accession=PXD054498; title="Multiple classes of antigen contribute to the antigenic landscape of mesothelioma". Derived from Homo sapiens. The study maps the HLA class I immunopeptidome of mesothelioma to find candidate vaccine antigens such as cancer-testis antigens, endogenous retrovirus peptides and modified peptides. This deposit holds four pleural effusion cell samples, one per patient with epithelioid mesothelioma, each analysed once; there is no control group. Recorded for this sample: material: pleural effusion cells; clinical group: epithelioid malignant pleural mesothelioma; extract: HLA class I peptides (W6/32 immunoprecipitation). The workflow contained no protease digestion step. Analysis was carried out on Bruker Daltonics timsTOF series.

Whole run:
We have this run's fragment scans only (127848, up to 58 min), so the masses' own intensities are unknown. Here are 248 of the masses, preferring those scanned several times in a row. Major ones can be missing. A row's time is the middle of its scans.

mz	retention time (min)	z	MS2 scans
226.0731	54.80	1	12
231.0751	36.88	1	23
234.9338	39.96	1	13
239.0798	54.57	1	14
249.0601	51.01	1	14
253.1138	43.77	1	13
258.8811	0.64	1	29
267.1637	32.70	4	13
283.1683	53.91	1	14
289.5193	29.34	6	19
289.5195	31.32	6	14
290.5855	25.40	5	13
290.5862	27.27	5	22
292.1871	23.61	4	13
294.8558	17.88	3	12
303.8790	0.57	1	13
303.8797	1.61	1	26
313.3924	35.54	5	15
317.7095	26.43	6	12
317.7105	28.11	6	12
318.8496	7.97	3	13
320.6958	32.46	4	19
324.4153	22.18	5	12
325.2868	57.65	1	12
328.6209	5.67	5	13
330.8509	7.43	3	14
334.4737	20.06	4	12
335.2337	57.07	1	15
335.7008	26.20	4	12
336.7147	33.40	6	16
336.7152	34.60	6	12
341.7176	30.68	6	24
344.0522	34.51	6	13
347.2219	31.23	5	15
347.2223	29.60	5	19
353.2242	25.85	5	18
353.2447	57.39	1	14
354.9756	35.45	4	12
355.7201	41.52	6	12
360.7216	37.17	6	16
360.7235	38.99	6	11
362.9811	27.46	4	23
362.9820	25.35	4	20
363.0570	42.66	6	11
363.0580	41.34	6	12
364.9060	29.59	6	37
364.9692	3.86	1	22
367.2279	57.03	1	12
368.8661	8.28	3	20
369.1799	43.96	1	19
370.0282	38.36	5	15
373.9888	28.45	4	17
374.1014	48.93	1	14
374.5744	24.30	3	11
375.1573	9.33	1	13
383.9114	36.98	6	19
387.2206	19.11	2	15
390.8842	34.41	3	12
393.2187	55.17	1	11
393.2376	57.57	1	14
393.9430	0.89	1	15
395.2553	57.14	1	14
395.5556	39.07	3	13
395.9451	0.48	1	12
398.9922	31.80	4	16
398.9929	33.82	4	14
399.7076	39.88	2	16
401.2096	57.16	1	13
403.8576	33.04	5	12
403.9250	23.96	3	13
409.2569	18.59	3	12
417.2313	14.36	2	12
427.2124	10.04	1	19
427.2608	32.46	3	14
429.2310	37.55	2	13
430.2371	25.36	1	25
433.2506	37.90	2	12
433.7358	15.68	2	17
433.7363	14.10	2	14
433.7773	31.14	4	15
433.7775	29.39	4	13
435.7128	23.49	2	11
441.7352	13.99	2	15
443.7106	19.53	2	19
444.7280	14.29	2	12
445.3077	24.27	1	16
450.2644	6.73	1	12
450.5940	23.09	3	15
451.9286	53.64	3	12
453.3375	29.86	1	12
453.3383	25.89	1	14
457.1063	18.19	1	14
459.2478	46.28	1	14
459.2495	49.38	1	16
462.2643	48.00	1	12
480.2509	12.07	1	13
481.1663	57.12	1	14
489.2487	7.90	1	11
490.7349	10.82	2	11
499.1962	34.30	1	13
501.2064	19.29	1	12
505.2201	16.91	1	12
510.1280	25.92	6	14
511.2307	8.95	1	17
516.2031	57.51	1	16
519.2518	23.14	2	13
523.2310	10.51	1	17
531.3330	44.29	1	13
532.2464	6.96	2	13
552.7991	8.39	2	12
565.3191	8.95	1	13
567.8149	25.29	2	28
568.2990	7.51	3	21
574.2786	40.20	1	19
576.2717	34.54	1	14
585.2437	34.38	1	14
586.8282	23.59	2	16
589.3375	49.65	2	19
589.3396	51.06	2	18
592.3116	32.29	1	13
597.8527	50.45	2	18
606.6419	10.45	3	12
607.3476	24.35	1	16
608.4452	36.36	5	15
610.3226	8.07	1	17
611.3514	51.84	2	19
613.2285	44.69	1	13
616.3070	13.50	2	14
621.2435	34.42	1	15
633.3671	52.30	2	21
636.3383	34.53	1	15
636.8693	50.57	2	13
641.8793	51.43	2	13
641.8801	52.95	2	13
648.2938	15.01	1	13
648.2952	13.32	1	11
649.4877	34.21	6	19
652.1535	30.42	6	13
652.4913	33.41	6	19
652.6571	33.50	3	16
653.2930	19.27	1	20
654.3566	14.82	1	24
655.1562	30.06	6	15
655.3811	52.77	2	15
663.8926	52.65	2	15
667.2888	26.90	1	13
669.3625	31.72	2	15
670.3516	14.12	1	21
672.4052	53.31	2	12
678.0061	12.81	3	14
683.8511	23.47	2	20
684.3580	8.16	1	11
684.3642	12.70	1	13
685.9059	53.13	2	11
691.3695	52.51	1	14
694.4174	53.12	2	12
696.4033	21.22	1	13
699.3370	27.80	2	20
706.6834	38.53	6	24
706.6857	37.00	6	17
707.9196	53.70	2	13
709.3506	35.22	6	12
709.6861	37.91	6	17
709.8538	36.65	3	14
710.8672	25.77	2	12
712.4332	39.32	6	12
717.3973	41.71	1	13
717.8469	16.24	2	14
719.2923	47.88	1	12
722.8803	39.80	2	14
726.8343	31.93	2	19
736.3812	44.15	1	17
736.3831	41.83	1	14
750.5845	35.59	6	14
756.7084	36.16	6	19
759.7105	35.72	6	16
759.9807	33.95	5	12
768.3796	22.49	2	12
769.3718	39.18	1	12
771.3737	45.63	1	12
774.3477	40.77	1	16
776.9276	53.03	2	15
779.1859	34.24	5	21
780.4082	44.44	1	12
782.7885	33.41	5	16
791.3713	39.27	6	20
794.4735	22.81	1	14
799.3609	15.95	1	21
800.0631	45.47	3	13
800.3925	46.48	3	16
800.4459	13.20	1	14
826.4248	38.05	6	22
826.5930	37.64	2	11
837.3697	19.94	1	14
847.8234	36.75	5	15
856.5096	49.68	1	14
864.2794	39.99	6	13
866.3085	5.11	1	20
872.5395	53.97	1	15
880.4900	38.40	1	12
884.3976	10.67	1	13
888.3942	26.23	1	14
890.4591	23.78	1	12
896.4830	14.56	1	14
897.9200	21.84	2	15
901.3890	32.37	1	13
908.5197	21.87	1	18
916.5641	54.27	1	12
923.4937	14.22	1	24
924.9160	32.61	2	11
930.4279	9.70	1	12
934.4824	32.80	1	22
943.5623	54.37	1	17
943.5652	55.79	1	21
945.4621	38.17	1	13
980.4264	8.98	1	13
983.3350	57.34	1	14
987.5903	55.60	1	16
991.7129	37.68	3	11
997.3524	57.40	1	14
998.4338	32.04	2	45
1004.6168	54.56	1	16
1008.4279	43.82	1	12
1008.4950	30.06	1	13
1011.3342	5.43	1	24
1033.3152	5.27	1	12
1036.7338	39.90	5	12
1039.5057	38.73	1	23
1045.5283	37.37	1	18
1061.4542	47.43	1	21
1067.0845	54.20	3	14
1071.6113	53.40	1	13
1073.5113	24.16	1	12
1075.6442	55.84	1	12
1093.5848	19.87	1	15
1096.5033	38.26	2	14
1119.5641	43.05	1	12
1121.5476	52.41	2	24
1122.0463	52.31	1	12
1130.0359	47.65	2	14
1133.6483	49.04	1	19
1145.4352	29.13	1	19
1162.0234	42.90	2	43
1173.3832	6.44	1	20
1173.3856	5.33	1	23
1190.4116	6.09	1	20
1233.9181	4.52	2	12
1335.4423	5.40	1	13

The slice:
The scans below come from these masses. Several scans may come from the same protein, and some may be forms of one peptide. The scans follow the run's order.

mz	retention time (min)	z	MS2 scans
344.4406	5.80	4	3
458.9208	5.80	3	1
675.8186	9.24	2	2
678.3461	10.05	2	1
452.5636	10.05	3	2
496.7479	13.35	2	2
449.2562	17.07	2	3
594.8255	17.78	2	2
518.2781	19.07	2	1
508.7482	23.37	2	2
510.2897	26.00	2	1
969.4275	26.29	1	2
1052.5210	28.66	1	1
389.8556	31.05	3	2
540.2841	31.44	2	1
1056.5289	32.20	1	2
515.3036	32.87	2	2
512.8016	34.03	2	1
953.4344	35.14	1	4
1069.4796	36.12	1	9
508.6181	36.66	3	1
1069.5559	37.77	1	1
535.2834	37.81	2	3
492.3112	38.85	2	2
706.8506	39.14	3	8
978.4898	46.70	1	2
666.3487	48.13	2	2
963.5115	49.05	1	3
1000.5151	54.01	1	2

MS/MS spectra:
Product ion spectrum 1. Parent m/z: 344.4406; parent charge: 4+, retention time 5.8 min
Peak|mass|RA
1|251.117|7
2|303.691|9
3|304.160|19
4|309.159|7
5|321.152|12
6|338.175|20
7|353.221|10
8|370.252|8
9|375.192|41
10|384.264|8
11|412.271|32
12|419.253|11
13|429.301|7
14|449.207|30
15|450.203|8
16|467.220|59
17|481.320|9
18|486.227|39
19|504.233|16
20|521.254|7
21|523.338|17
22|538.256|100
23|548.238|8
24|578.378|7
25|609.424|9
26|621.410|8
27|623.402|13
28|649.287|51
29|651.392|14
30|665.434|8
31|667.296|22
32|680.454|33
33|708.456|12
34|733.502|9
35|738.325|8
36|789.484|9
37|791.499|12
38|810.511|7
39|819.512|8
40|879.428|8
Proposed sequence: RVRKPAEAERY
Est. probability: 0.99
Competing matches: none found
Matched peaks:
ion	m/z
y2	338.175
y3	467.220
y4	538.256
y5	667.296
y6	738.325
b3	412.271
b6	708.456
b7++	419.253
y2-NH3	321.152
y3-H2O	449.207
y3-NH3	450.203
y5-H2O	649.287
b4-NH3	523.338
a6	680.454
int. VRK	384.264
int. VRKP	481.320
int. EAER	486.227

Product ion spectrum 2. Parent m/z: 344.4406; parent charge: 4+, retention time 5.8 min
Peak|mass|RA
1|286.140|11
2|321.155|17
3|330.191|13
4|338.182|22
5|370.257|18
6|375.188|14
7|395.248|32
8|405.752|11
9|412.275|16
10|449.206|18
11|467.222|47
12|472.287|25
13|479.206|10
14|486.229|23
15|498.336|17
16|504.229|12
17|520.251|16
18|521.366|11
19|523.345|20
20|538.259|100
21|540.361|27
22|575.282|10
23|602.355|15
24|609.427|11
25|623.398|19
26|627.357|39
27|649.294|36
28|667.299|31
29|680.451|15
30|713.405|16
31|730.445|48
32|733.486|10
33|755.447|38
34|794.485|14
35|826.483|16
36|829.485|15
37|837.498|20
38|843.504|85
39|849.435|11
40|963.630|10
The same precursor as scan 1 and at about the same time. The peaks in common include that scan's b3, y2, y3, y4 and y5.
Proposed sequence: RVRKPAEAERY
Est. probability: 0.99
Competing matches: none found
Matched peaks:
ion	m/z
y2	338.182
y3	467.222
y4	538.259
y5	667.299
b3	412.275
b7	837.498
y2-NH3	321.155
y3-H2O	449.206
y4-H2O	520.251
y5-H2O	649.294
b3-NH3	395.248
b4-NH3	523.345
int. EAER	486.229

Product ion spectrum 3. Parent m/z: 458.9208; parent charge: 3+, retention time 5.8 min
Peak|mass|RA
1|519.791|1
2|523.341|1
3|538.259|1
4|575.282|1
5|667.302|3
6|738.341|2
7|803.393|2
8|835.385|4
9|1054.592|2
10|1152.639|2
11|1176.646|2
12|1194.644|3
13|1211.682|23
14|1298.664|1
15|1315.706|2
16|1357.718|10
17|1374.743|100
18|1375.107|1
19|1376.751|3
The same neutral mass as scan 1, in a different charge state and at about the same time. The peaks in common include that scan's y4, y5 and y6.
Proposed sequence: RVRKPAEAERY
Est. probability: 0.90
Competing matches: none found
Matched peaks:
ion	m/z
y4	538.259
y5	667.302
y6	738.341
y7	835.385
b4-NH3	523.341
b10-NH3	1176.646
precursor	1374.743

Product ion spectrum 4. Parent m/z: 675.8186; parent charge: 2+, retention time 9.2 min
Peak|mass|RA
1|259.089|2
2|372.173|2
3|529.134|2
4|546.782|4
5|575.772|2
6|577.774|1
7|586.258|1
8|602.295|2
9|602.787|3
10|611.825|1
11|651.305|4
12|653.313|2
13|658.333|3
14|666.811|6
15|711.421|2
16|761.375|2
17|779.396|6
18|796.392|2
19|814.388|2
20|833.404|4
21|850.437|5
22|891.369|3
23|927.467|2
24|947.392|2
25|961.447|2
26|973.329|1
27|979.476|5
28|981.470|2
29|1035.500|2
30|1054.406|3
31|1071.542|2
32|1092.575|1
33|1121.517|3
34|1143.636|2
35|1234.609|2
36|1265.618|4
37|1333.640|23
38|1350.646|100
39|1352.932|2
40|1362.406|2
Proposed sequence: EEIEAKNKENF
Est. probability: 0.90
Competing matches: none found
Matched peaks:
ion	m/z
y5	651.305
y6	779.396
y7	850.437
y8	979.476
y9	1092.575
y9++	546.782
b2	259.089
b3	372.173
b7	814.388
y6-H2O	761.375
y7-NH3	833.404
y10-H2O++	602.295
y10-NH3++	602.787
precursor-H2O++	666.811
precursor	1350.646

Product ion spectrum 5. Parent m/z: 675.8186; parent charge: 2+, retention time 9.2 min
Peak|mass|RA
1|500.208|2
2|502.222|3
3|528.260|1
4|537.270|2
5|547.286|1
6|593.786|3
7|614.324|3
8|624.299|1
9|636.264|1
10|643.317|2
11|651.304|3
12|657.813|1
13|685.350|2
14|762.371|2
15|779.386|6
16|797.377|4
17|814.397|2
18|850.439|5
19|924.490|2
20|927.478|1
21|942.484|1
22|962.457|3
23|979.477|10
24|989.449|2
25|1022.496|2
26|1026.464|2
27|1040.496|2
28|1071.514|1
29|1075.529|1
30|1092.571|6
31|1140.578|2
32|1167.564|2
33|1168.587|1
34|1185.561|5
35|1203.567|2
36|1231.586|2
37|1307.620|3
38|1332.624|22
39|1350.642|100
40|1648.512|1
The same precursor as scan 4 and at about the same time. Shared peaks include scan 4's b7, y5, y6, y7, y8 and y9.
Proposed sequence: EEIEAKNKENF
Est. probability: 0.90
Competing matches: none found
Matched peaks:
ion	m/z
y4	537.270
y5	651.304
y6	779.386
y7	850.439
y8	979.477
y9	1092.571
b7	814.397
b8	942.484
b9	1071.514
b10	1185.561
y6-NH3	762.371
y8-NH3	962.457
y9-NH3	1075.529
y10-H2O	1203.567
b7-NH3	797.377
b8-H2O	924.490
b10-H2O	1167.564
b10-NH3	1168.587
precursor	1350.642

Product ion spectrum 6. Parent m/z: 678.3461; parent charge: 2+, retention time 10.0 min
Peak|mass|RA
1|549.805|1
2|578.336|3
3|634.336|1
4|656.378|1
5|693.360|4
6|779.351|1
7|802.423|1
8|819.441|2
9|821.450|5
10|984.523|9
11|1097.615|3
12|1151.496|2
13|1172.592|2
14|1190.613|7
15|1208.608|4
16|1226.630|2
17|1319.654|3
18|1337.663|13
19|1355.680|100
Proposed sequence: EEIYKDRQKF
Est. probability: 0.99
Competing matches: none found
Matched peaks:
ion	m/z
y4	578.336
y5	693.360
y6	821.450
y7	984.523
y8	1097.615
y9	1226.630
b9	1190.613
y9-H2O	1208.608
b9-H2O	1172.592
precursor	1355.680

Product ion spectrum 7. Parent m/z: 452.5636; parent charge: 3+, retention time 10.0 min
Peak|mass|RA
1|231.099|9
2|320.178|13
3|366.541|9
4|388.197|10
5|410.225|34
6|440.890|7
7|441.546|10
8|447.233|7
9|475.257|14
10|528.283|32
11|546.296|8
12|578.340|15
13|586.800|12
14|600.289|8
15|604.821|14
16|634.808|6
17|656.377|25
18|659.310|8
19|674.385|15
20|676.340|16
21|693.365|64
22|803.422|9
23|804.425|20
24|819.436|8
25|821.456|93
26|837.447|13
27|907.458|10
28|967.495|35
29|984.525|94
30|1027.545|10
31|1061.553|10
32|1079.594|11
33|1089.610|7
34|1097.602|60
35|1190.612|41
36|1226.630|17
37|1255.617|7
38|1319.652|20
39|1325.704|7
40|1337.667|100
The same neutral mass as scan 6, in a different charge state and at about the same time. Shared peaks include that scan's b9, y4, y5, y6, y7, y8 and y9.
Proposed sequence: EEIYKDRQKF
Est. probability: 0.99
Competing matches: none found
Matched peaks:
ion	m/z
y4	578.340
y5	693.365
y6	821.456
y7	984.525
y8	1097.602
y8+++	366.541
y9	1226.630
b9	1190.612
y5-NH3	676.340
y6-NH3	804.425
y7-NH3	967.495
y8-H2O	1079.594
y9-H2O++	604.821
b9-H2O++	586.800
a2	231.099
int. KDRQ	528.283

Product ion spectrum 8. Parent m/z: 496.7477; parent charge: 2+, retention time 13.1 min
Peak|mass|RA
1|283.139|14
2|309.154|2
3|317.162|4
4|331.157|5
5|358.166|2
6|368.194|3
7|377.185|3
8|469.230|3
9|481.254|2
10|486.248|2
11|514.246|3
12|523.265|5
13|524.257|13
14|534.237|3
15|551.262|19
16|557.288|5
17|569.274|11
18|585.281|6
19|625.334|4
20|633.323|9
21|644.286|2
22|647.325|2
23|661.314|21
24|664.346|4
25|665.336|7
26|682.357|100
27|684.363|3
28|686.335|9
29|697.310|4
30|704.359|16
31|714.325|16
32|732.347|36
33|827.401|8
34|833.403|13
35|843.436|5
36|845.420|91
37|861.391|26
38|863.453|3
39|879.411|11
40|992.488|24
Proposed sequence: FYGRHAEL
Est. probability: 0.99
Competing matches: none found
Matched peaks:
ion	m/z
y4	469.230
y5	625.334
y6	682.357
y7	845.420
b4	524.257
b5	661.314
b5++	331.157
b6	732.347
b7	861.391
y6-H2O	664.346
y6-NH3	665.336
y7-H2O	827.401
b5-NH3	644.286
b6-NH3++	358.166
a2	283.139
a5	633.323
a6	704.359
a7	833.403
precursor	992.488
int. YGR	377.185
int. YGRH	514.246

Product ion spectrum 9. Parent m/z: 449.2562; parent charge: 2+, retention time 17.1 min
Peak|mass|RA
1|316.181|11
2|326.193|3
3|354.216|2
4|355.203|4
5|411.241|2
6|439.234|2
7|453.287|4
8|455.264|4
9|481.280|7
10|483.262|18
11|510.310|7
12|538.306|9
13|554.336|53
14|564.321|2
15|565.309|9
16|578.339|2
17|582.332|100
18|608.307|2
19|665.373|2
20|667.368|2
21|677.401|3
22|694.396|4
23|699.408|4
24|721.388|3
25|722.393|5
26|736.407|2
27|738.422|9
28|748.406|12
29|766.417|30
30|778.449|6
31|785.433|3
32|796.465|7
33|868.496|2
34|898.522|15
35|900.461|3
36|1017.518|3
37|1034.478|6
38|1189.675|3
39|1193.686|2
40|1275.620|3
Proposed sequence: TPRQVPSL
Est. probability: 0.98
Competing matches: none found
Matched peaks:
ion	m/z
y3	316.181
y6	699.408
y7	796.465
b3	355.203
b4	483.262
b5	582.332
b7	766.417
y7-H2O	778.449
b5-H2O	564.321
b5-NH3	565.309
b7-H2O	748.406
a4	455.264
a5	554.336
a7	738.422
int. PRQV	481.280
int. PRQVP	578.339
int. PRQVPS	665.373

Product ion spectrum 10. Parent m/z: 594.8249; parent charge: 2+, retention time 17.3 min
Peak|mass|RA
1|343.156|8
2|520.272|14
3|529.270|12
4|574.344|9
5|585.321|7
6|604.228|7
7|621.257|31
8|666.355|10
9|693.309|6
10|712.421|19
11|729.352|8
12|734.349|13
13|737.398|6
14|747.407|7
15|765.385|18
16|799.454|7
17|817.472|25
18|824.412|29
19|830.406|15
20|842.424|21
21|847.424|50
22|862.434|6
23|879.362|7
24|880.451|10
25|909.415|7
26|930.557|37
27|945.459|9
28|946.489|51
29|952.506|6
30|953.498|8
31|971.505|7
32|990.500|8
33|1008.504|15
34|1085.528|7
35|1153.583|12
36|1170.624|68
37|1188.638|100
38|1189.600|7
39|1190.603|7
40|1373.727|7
Proposed sequence: EEIDKNLKSL
Est. probability: 0.99
Competing matches: none found
Matched peaks:
ion	m/z
y5	574.344
y7	817.472
y8	930.557
b6	729.352
b7	842.424
b9++	529.270
y7-H2O	799.454
b7-H2O	824.412
b8-H2O	952.506
b8-NH3	953.498
b9-H2O++	520.272
precursor	1188.638
Likely interfering peptide: NEVLIHSSQY (2+, m/z 595.29): b3 343.156, y5 621.257, y6 734.349, y7 847.424, b8 880.451, y8 946.489, b9 1008.504

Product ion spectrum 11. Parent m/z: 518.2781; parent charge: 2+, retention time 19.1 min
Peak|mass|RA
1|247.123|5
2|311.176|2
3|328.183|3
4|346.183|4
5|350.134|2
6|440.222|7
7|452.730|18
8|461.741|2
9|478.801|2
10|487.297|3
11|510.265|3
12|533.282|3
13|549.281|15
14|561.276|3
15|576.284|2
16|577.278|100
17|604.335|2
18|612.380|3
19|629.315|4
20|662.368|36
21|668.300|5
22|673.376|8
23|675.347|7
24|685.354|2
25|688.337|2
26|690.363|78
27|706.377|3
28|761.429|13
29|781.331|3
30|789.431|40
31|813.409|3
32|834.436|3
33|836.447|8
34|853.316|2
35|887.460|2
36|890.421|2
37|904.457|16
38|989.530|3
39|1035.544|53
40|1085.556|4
Proposed sequence: GPREHIVDL
Est. probability: 0.99
Competing matches: none found
Matched peaks:
ion	m/z
y2	247.123
b3	311.176
b4	440.222
b5	577.278
b6	690.363
b7	789.431
b8	904.457
b8++	452.730
y3-H2O	328.183
a5	549.281
a6	662.368
a7	761.429
precursor	1035.544

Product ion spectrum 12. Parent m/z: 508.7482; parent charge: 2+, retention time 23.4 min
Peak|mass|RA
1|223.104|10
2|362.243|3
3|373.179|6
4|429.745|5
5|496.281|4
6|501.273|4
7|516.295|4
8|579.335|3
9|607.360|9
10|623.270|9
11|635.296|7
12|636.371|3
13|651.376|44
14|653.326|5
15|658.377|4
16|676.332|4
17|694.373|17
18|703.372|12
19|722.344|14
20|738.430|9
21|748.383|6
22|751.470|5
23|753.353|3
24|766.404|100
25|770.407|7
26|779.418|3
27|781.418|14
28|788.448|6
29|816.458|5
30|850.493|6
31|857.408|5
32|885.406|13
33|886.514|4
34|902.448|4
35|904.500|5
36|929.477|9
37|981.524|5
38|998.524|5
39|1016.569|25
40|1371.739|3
Proposed sequence: SYDTRVYI
Est. probability: 0.99
Competing matches: none found
Matched peaks:
ion	m/z
y5	651.376
y6	766.404
y7	929.477
b5	623.270
b6	722.344
b7	885.406
y6-H2O	748.383
a2	223.104
a7	857.408
int. DTR	373.179

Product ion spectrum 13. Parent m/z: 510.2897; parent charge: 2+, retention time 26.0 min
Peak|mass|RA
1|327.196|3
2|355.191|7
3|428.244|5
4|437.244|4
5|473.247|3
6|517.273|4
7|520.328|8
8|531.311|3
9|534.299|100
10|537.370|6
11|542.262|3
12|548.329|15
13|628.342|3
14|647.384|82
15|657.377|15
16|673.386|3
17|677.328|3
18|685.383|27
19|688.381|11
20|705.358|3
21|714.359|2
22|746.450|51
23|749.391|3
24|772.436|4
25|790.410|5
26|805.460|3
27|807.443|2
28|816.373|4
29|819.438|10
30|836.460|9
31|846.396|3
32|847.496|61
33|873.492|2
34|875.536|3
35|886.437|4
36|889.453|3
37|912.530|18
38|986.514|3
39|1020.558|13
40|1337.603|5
Proposed sequence: ATTVIPRVY
Est. probability: 0.99
Competing matches: none found
Matched peaks:
ion	m/z
y3	437.244
y4	534.299
y5	647.384
y6	746.450
y7	847.496
y4-NH3	517.273
b4-H2O	355.191

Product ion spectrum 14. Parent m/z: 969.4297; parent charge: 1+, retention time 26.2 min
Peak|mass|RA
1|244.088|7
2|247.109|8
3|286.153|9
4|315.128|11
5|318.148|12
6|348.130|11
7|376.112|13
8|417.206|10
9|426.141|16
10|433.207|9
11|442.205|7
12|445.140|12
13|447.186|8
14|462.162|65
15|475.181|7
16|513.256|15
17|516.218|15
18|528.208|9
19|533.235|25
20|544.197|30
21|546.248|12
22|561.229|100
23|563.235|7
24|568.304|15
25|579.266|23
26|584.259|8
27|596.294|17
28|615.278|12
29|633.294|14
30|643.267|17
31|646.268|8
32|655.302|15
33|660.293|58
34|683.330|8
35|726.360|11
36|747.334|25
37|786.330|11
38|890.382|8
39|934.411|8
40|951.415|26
Proposed sequence: NEAM(ox)VVSGF
Est. probability: 0.99
Competing matches: none found
Matched peaks:
ion	m/z
y6	655.302
y7	726.360
b2	244.088
b3	315.128
b4	462.162
b5	561.229
b6	660.293
b7	747.334
b4-NH3	445.140
b5-NH3	544.197
b6-CH4SO	596.294
b6-NH3	643.267
b7-CH4SO	683.330
b8-H2O	786.330
a5	533.235
precursor-H2O	951.415
int. M(ox)V	247.109
int. AM(ox)V	318.148
int. M(ox)VVS	433.207
int. EAM(ox)V	447.186

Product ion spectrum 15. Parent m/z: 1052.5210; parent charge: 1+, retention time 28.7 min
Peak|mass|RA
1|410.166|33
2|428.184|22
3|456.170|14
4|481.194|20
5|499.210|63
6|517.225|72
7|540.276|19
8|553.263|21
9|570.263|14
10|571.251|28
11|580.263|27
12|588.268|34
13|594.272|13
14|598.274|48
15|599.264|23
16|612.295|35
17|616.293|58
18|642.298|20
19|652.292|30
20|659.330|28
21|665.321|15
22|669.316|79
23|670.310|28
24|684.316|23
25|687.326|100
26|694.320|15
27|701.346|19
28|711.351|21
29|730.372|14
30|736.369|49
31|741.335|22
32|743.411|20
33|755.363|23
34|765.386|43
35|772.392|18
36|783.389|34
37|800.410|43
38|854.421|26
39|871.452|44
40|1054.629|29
Proposed sequence: NETTAVALAY
Est. probability: 0.99
Competing matches: none found
Matched peaks:
ion	m/z
b5	517.225
b6	616.293
b7	687.326
b8	800.410
b9	871.452
b5-H2O	499.210
b6-NH3	599.264
b7-H2O	669.316
b7-NH3	670.310
b8-NH3	783.389
b9-NH3	854.421
a7	659.330

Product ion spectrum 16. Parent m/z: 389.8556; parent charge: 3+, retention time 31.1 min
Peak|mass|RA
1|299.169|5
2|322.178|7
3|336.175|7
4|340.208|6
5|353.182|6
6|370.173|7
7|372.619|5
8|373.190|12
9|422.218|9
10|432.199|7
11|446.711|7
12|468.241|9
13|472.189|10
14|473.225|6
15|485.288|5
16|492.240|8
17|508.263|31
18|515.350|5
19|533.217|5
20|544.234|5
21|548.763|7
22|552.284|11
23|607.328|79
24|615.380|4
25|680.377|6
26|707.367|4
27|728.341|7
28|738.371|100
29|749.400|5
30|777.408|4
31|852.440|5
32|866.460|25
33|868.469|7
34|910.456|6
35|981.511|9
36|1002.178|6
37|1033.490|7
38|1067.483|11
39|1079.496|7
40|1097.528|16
Proposed sequence: ADDKMVRFW
Est. probability: 0.99
Competing matches: none found
Matched peaks:
ion	m/z
y3	508.263
y4	607.328
y5	738.371
y6	866.460
y7	981.511
y8++	548.763
y8-NH3	1079.496
b8-H2O++	473.225

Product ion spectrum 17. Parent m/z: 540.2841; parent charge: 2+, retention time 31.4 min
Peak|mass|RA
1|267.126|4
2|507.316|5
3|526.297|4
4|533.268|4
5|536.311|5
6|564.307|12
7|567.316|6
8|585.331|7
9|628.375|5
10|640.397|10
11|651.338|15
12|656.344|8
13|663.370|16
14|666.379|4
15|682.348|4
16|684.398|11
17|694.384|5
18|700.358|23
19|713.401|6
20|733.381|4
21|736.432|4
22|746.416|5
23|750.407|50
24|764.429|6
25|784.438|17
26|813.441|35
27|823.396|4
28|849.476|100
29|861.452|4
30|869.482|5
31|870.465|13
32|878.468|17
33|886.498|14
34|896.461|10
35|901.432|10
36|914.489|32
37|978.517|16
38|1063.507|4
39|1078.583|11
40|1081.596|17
Proposed sequence: TEVVRDLTF
Est. probability: 0.99
Competing matches: none found
Matched peaks:
ion	m/z
y5	651.338
y6	750.407
y7	849.476
y8	978.517
b5	585.331
b6	700.358
b7	813.441
b8	914.489
y6-NH3	733.381
b5-H2O	567.316
b6-H2O	682.348
a8	886.498

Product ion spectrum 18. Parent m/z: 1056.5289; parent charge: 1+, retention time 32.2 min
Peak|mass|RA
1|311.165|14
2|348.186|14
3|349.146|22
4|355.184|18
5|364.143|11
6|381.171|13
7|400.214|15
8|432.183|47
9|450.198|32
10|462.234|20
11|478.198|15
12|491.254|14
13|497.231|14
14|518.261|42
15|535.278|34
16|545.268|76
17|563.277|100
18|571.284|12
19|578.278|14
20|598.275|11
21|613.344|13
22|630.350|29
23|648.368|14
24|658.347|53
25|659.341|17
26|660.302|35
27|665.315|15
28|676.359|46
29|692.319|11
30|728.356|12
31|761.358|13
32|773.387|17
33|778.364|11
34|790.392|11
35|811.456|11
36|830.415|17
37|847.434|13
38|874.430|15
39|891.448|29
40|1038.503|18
Proposed sequence: IYANTINTF
Est. probability: 0.99
Competing matches: none found
Matched peaks:
ion	m/z
y3	381.171
b3	348.186
b4	462.234
b5	563.277
b6	676.359
b7	790.392
b8	891.448
y5-NH3	578.278
y6-NH3	692.319
b5-H2O	545.268
b6-H2O	658.347
b6-NH3	659.341
b7-NH3	773.387
b8-NH3	874.430
a5	535.278
a6	648.368
precursor-H2O	1038.503
int. YAN	349.146
int. ANTI	400.214
int. YANT	450.198

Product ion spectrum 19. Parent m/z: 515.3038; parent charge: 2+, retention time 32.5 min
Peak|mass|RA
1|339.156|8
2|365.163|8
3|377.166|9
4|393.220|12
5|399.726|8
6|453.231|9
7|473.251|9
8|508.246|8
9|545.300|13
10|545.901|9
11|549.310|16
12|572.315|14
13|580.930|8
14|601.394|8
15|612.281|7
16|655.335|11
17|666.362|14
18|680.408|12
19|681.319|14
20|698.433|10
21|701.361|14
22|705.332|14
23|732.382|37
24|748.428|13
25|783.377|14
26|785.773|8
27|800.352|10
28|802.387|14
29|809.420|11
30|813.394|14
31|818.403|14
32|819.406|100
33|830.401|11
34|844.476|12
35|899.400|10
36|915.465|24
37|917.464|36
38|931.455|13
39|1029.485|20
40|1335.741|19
Proposed sequence: none found

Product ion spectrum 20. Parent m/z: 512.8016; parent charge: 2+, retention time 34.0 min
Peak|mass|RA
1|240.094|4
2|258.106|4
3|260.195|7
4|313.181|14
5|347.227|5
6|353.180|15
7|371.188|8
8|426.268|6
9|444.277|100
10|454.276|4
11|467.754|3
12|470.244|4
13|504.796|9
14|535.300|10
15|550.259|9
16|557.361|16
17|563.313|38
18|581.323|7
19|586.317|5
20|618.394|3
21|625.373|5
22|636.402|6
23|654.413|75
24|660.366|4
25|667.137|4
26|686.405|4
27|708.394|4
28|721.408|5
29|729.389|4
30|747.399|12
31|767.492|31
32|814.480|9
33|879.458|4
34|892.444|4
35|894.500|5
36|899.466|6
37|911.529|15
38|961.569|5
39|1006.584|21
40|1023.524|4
Proposed sequence: QELPIPSKL
Est. probability: 0.99
Competing matches: none found
Matched peaks:
ion	m/z
y2	260.195
y3	347.227
y4	444.277
y5	557.361
y6	654.413
y7	767.492
b2	258.106
b3	371.188
b5	581.323
y4-H2O	426.268
y6-H2O	636.402
b2-H2O	240.094
b3-H2O	353.180
b5-H2O	563.313
b6-H2O	660.366
b7-H2O	747.399
int. PSK	313.181

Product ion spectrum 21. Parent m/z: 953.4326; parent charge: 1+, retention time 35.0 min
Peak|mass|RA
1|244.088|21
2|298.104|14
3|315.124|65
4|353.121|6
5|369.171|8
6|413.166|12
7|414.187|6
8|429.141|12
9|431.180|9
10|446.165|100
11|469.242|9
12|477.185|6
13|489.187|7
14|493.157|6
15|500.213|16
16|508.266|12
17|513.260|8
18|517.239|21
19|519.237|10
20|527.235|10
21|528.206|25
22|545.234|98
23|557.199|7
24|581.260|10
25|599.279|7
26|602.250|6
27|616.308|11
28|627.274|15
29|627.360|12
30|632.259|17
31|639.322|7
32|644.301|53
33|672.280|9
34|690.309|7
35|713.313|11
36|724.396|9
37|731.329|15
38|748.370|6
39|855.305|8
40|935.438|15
Compared with scan 14, this peptide measures about 16.00 Da lighter. Shared peaks include that scan's b2 and b3. Moved by the same mass: scan 14's b4 to 446.165, b5 to 545.234, b6 to 644.301, b7 to 731.329.
Proposed sequence: NEAMVVSGF
Est. probability: 0.99
Competing matches: none found
Matched peaks:
ion	m/z
y5	508.266
y6	639.322
b2	244.088
b3	315.124
b4	446.165
b5	545.234
b6	644.301
b7	731.329
b4-NH3	429.141
b5-H2O	527.235
b5-NH3	528.206
b6-NH3	627.274
b7-H2O	713.313
a5	517.239
a6	616.308
precursor-H2O	935.438

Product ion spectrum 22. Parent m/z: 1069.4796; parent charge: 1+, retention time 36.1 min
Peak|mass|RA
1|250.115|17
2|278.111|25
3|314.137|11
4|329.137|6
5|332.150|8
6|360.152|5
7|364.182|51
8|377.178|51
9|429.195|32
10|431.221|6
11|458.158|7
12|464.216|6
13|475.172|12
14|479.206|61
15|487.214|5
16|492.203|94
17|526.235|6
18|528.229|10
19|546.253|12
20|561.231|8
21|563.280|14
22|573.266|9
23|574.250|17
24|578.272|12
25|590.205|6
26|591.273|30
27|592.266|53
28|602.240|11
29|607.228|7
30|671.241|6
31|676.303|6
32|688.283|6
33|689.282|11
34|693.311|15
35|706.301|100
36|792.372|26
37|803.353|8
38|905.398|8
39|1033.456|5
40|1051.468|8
Proposed sequence: NYVDVDPTF
Est. probability: 0.99
Competing matches: none found
Matched peaks:
ion	m/z
y3	364.182
y4	479.206
y5	578.272
y6	693.311
y7	792.372
b2	278.111
b3	377.178
b4	492.203
b5	591.273
b6	706.301
b7	803.353
b4-NH3	475.172
b5-H2O	573.266
b5-NH3	574.250
b6-H2O	688.283
b6-NH3	689.282
a2	250.115
a4	464.216
a5	563.280
precursor-H2O	1051.468
int. DPT	314.137
int. VDVD	429.195

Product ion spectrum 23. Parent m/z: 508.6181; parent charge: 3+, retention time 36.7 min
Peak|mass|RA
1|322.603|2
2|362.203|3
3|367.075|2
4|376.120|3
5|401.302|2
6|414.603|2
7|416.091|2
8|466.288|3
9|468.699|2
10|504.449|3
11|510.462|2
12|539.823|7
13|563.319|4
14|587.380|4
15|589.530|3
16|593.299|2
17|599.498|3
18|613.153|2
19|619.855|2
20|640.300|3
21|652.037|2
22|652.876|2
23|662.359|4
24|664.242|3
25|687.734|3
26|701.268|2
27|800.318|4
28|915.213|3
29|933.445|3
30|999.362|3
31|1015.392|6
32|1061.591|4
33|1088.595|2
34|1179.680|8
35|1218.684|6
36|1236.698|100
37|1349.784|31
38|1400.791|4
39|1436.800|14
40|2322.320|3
Proposed sequence: SSIGTFRTSSVLRL
Est. probability: 0.99
Competing matches: none found
Matched peaks:
ion	m/z
y3	401.302
y5	587.380
y8++	466.288
y9++	539.823
y10	1179.680
y12	1349.784
y13	1436.800
b6	593.299
b12	1236.698
y9-NH3	1061.591
b12-H2O	1218.684

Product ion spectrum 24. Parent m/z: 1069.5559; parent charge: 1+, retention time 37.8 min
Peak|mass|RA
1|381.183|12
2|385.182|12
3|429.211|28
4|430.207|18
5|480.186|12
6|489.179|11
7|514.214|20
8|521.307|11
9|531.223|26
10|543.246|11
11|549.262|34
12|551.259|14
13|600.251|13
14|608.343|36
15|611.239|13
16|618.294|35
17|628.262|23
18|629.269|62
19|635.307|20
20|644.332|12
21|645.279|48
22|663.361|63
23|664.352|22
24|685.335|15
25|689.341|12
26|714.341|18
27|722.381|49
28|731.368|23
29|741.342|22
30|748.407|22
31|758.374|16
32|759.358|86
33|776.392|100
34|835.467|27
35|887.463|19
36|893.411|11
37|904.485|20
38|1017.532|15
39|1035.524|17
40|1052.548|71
Proposed sequence: SFINSNLKF
Est. probability: 0.99
Competing matches: none found
Matched peaks:
ion	m/z
y4	521.307
y5	608.343
y6	722.381
y7	835.467
b5	549.262
b7	776.392
b8	904.485
b7-H2O	758.374
b7-NH3	759.358
b8-NH3	887.463
a7	748.407
precursor-NH3	1052.548
int. INSN	429.211

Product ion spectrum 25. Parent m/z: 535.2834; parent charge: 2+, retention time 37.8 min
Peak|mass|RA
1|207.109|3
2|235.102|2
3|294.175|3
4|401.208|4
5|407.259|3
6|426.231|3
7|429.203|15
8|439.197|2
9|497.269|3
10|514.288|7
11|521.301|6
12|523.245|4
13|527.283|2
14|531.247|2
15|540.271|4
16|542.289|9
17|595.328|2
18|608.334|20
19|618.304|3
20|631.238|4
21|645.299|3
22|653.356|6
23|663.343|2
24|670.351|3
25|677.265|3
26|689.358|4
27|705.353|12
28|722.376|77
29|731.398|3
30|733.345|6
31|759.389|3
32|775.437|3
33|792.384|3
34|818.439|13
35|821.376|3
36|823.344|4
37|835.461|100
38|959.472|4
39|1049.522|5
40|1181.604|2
The same neutral mass as scan 24, at another charge and at about the same time. Recurring here: scan 24's y4, y5, y6 and y7.
Proposed sequence: SFINSNLKF
Est. probability: 0.99
Competing matches: none found
Matched peaks:
ion	m/z
y2	294.175
y3	407.259
y4	521.301
y5	608.334
y6	722.376
y7	835.461
b2	235.102
y6-NH3	705.353
y7-NH3	818.439
b5-H2O	531.247
b6-H2O	645.299
a2	207.109
int. INSN	429.203

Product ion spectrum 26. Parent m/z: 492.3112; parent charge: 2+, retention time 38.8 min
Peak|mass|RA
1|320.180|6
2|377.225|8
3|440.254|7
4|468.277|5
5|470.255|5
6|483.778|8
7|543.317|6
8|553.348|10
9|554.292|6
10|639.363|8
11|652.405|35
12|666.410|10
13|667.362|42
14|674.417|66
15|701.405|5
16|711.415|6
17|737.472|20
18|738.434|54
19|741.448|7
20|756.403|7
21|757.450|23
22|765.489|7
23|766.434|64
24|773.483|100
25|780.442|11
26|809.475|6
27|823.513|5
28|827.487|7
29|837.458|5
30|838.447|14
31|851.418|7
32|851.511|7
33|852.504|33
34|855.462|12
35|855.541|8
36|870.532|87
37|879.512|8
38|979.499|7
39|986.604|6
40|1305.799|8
Proposed sequence: LPVSRLVSL
Est. probability: 0.99
Competing matches: none found
Matched peaks:
ion	m/z
y6	674.417
y7	773.483
y8	870.532
b5	553.348
b6	666.410
b7	765.489
b8	852.504
int. PVSR	440.254
int. PVSRLV	652.405

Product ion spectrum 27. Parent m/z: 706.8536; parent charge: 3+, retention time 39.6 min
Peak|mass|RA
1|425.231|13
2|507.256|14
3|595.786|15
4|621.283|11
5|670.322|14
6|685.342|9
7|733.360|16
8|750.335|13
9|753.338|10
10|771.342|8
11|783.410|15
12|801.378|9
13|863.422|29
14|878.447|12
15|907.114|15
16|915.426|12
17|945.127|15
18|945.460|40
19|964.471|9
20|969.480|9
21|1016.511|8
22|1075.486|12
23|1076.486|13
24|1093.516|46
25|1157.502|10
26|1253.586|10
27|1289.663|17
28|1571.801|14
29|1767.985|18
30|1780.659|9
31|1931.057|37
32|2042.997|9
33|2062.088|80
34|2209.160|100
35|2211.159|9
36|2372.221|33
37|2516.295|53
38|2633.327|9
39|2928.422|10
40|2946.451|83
Proposed sequence: no reliable match

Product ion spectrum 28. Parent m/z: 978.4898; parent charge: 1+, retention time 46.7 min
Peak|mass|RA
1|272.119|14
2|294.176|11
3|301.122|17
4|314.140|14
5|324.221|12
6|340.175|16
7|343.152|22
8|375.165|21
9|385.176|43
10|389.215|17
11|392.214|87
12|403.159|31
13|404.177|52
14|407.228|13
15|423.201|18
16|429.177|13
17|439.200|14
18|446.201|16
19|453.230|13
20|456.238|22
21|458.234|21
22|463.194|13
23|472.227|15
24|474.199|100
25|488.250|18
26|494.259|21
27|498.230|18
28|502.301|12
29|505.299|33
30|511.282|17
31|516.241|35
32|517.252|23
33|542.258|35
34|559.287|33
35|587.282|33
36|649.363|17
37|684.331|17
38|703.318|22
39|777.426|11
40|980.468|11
Proposed sequence: AEAMALPLY
Est. probability: 0.85
Competing matches: none found
Matched peaks:
ion	m/z
y3	392.214
y4	505.299
b3	272.119
b4	403.159
b5	474.199
b6	587.282
b7	684.331
a4	375.165
a5	446.201
a6	559.287
int. LPL	324.221

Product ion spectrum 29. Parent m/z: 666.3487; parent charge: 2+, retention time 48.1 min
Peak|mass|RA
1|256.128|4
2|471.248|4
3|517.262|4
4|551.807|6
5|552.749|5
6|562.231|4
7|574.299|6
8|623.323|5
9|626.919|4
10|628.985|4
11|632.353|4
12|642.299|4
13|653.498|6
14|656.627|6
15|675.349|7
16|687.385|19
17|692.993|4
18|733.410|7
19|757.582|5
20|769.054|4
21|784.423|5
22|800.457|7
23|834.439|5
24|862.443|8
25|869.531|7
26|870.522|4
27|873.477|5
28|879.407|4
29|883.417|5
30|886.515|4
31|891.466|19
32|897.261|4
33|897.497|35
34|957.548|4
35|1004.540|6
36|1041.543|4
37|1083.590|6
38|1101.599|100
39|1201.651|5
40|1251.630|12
Proposed sequence: TEPLGTTKWLW
Est. probability: 0.99
Competing matches: none found
Matched peaks:
ion	m/z
y4	632.353
y5	733.410
y6	834.439
y7	891.466
y8	1004.540
y9	1101.599
y7-H2O	873.477
y9-H2O	1083.590

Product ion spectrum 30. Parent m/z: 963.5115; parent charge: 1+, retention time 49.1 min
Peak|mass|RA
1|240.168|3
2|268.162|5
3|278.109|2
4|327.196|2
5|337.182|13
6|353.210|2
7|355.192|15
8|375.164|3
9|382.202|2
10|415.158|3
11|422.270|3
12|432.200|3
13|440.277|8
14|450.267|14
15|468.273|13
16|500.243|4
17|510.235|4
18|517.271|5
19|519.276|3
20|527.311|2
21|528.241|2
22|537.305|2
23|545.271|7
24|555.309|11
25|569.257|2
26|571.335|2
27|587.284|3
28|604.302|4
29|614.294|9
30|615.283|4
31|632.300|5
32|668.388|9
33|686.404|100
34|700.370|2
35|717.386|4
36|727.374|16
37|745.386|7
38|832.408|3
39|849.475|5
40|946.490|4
Proposed sequence: NYPGLSISL
Est. probability: 0.99
Competing matches: none found
Matched peaks:
ion	m/z
y7	686.404
y8	849.475
b2	278.109
b3	375.164
b5	545.271
b6	632.300
b7	745.386
b8	832.408
y6-H2O	571.335
y7-H2O	668.388
b4-NH3	415.158
b5-NH3	528.241
b6-H2O	614.294
b6-NH3	615.283
b7-H2O	727.374
a5	517.271
a6	604.302
a7	717.386
precursor-NH3	946.490
int. PGL	268.162
int. PGLS	355.192
int. PGLSI	468.273
int. PGLSIS	555.309

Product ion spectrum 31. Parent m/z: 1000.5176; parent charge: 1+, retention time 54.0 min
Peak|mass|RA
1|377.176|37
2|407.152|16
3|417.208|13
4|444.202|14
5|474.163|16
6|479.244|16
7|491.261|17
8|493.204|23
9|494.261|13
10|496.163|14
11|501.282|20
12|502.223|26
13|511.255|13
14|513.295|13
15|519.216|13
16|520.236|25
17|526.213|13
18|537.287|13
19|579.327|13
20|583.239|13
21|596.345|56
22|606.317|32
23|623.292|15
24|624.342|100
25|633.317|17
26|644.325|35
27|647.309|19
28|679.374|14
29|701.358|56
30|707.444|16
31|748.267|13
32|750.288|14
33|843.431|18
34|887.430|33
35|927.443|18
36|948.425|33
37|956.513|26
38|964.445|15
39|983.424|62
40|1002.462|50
Proposed sequence: LWGPGLPNF
Est. probability: 0.99
Competing matches: none found
Matched peaks:
ion	m/z
y3	377.176
y6	644.325
y7	701.358
y8	887.430
b5	511.255
b6	624.342
b6-H2O	606.317
a6	596.345

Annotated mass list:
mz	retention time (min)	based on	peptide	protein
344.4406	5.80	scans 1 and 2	RVRKPAEAERY	FLOT1
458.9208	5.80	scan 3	RVRKPAEAERY	FLOT1
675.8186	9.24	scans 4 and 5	EEIEAKNKENF	ANKRD17
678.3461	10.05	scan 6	EEIYKDRQKF	FLOT1
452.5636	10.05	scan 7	EEIYKDRQKF	FLOT1
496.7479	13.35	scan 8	FYGRHAEL	APOBEC3B (or a close relative)
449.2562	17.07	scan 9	TPRQVPSL	WSB1
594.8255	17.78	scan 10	EEIDKNLKSL	CABIN1
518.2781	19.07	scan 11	GPREHIVDL	EFEMP1
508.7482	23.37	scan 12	SYDTRVYI	WSB1
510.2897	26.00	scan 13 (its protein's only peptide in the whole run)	ATTVIPRVY	TMEM165 (rests on one peptide)
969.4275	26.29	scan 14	NEAM(ox)VVSGF	FLOT1
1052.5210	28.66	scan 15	NETTAVALAY	HSPA4 (or a close relative)
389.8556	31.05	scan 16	ADDKMVRFW	WSB1
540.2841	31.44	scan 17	TEVVRDLTF	WSB1
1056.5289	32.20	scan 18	IYANTINTF	EFEMP1
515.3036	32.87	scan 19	unknown	-
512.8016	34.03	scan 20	QELPIPSKL	WSB1
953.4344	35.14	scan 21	NEAMVVSGF	FLOT1
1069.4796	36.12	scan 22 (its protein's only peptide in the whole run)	NYVDVDPTF	PCNX1 (rests on one peptide)
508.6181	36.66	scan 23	SSIGTFRTSSVLRL	EFEMP1
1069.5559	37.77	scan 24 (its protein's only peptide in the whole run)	SFINSNLKF	CYLD (rests on one peptide)
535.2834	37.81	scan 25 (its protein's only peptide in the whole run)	SFINSNLKF	CYLD (rests on one peptide)
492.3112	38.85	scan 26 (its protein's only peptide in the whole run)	LPVSRLVSL	PSMA1 (rests on one peptide)
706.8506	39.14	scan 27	unknown	-
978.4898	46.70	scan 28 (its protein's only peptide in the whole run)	AEAMALPLY	DPH6 (rests on one peptide)
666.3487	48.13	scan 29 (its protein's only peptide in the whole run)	TEPLGTTKWLW	TEX264 (rests on one peptide)
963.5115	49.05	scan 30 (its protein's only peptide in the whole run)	NYPGLSISL	ECH1 (rests on one peptide)
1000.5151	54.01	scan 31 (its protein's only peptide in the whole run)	LWGPGLPNF	PML (rests on one peptide)

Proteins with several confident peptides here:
- Scans 1, 2, 3, 6, 7, 14 and 21: 3 peptides of Flotillin-1 (FLOT1, O75955). These scans cover residues 8-16, 118-127 and 282-292 of its 427 residues.
- Scans 9, 12, 16, 17 and 20: 5 peptides of WD repeat and SOCS box-containing protein 1 (WSB1, Q9Y6I7). These scans cover residues 170-178, 275-282, 330-338, 380-387 and 405-413 of its 421 residues.
- Scans 11, 18 and 23: 3 peptides of EGF-containing fibulin-like extracellular matrix protein 1 (EFEMP1, Q12805). These scans cover residues 418-426, 457-465 and 471-484 of its 493 residues.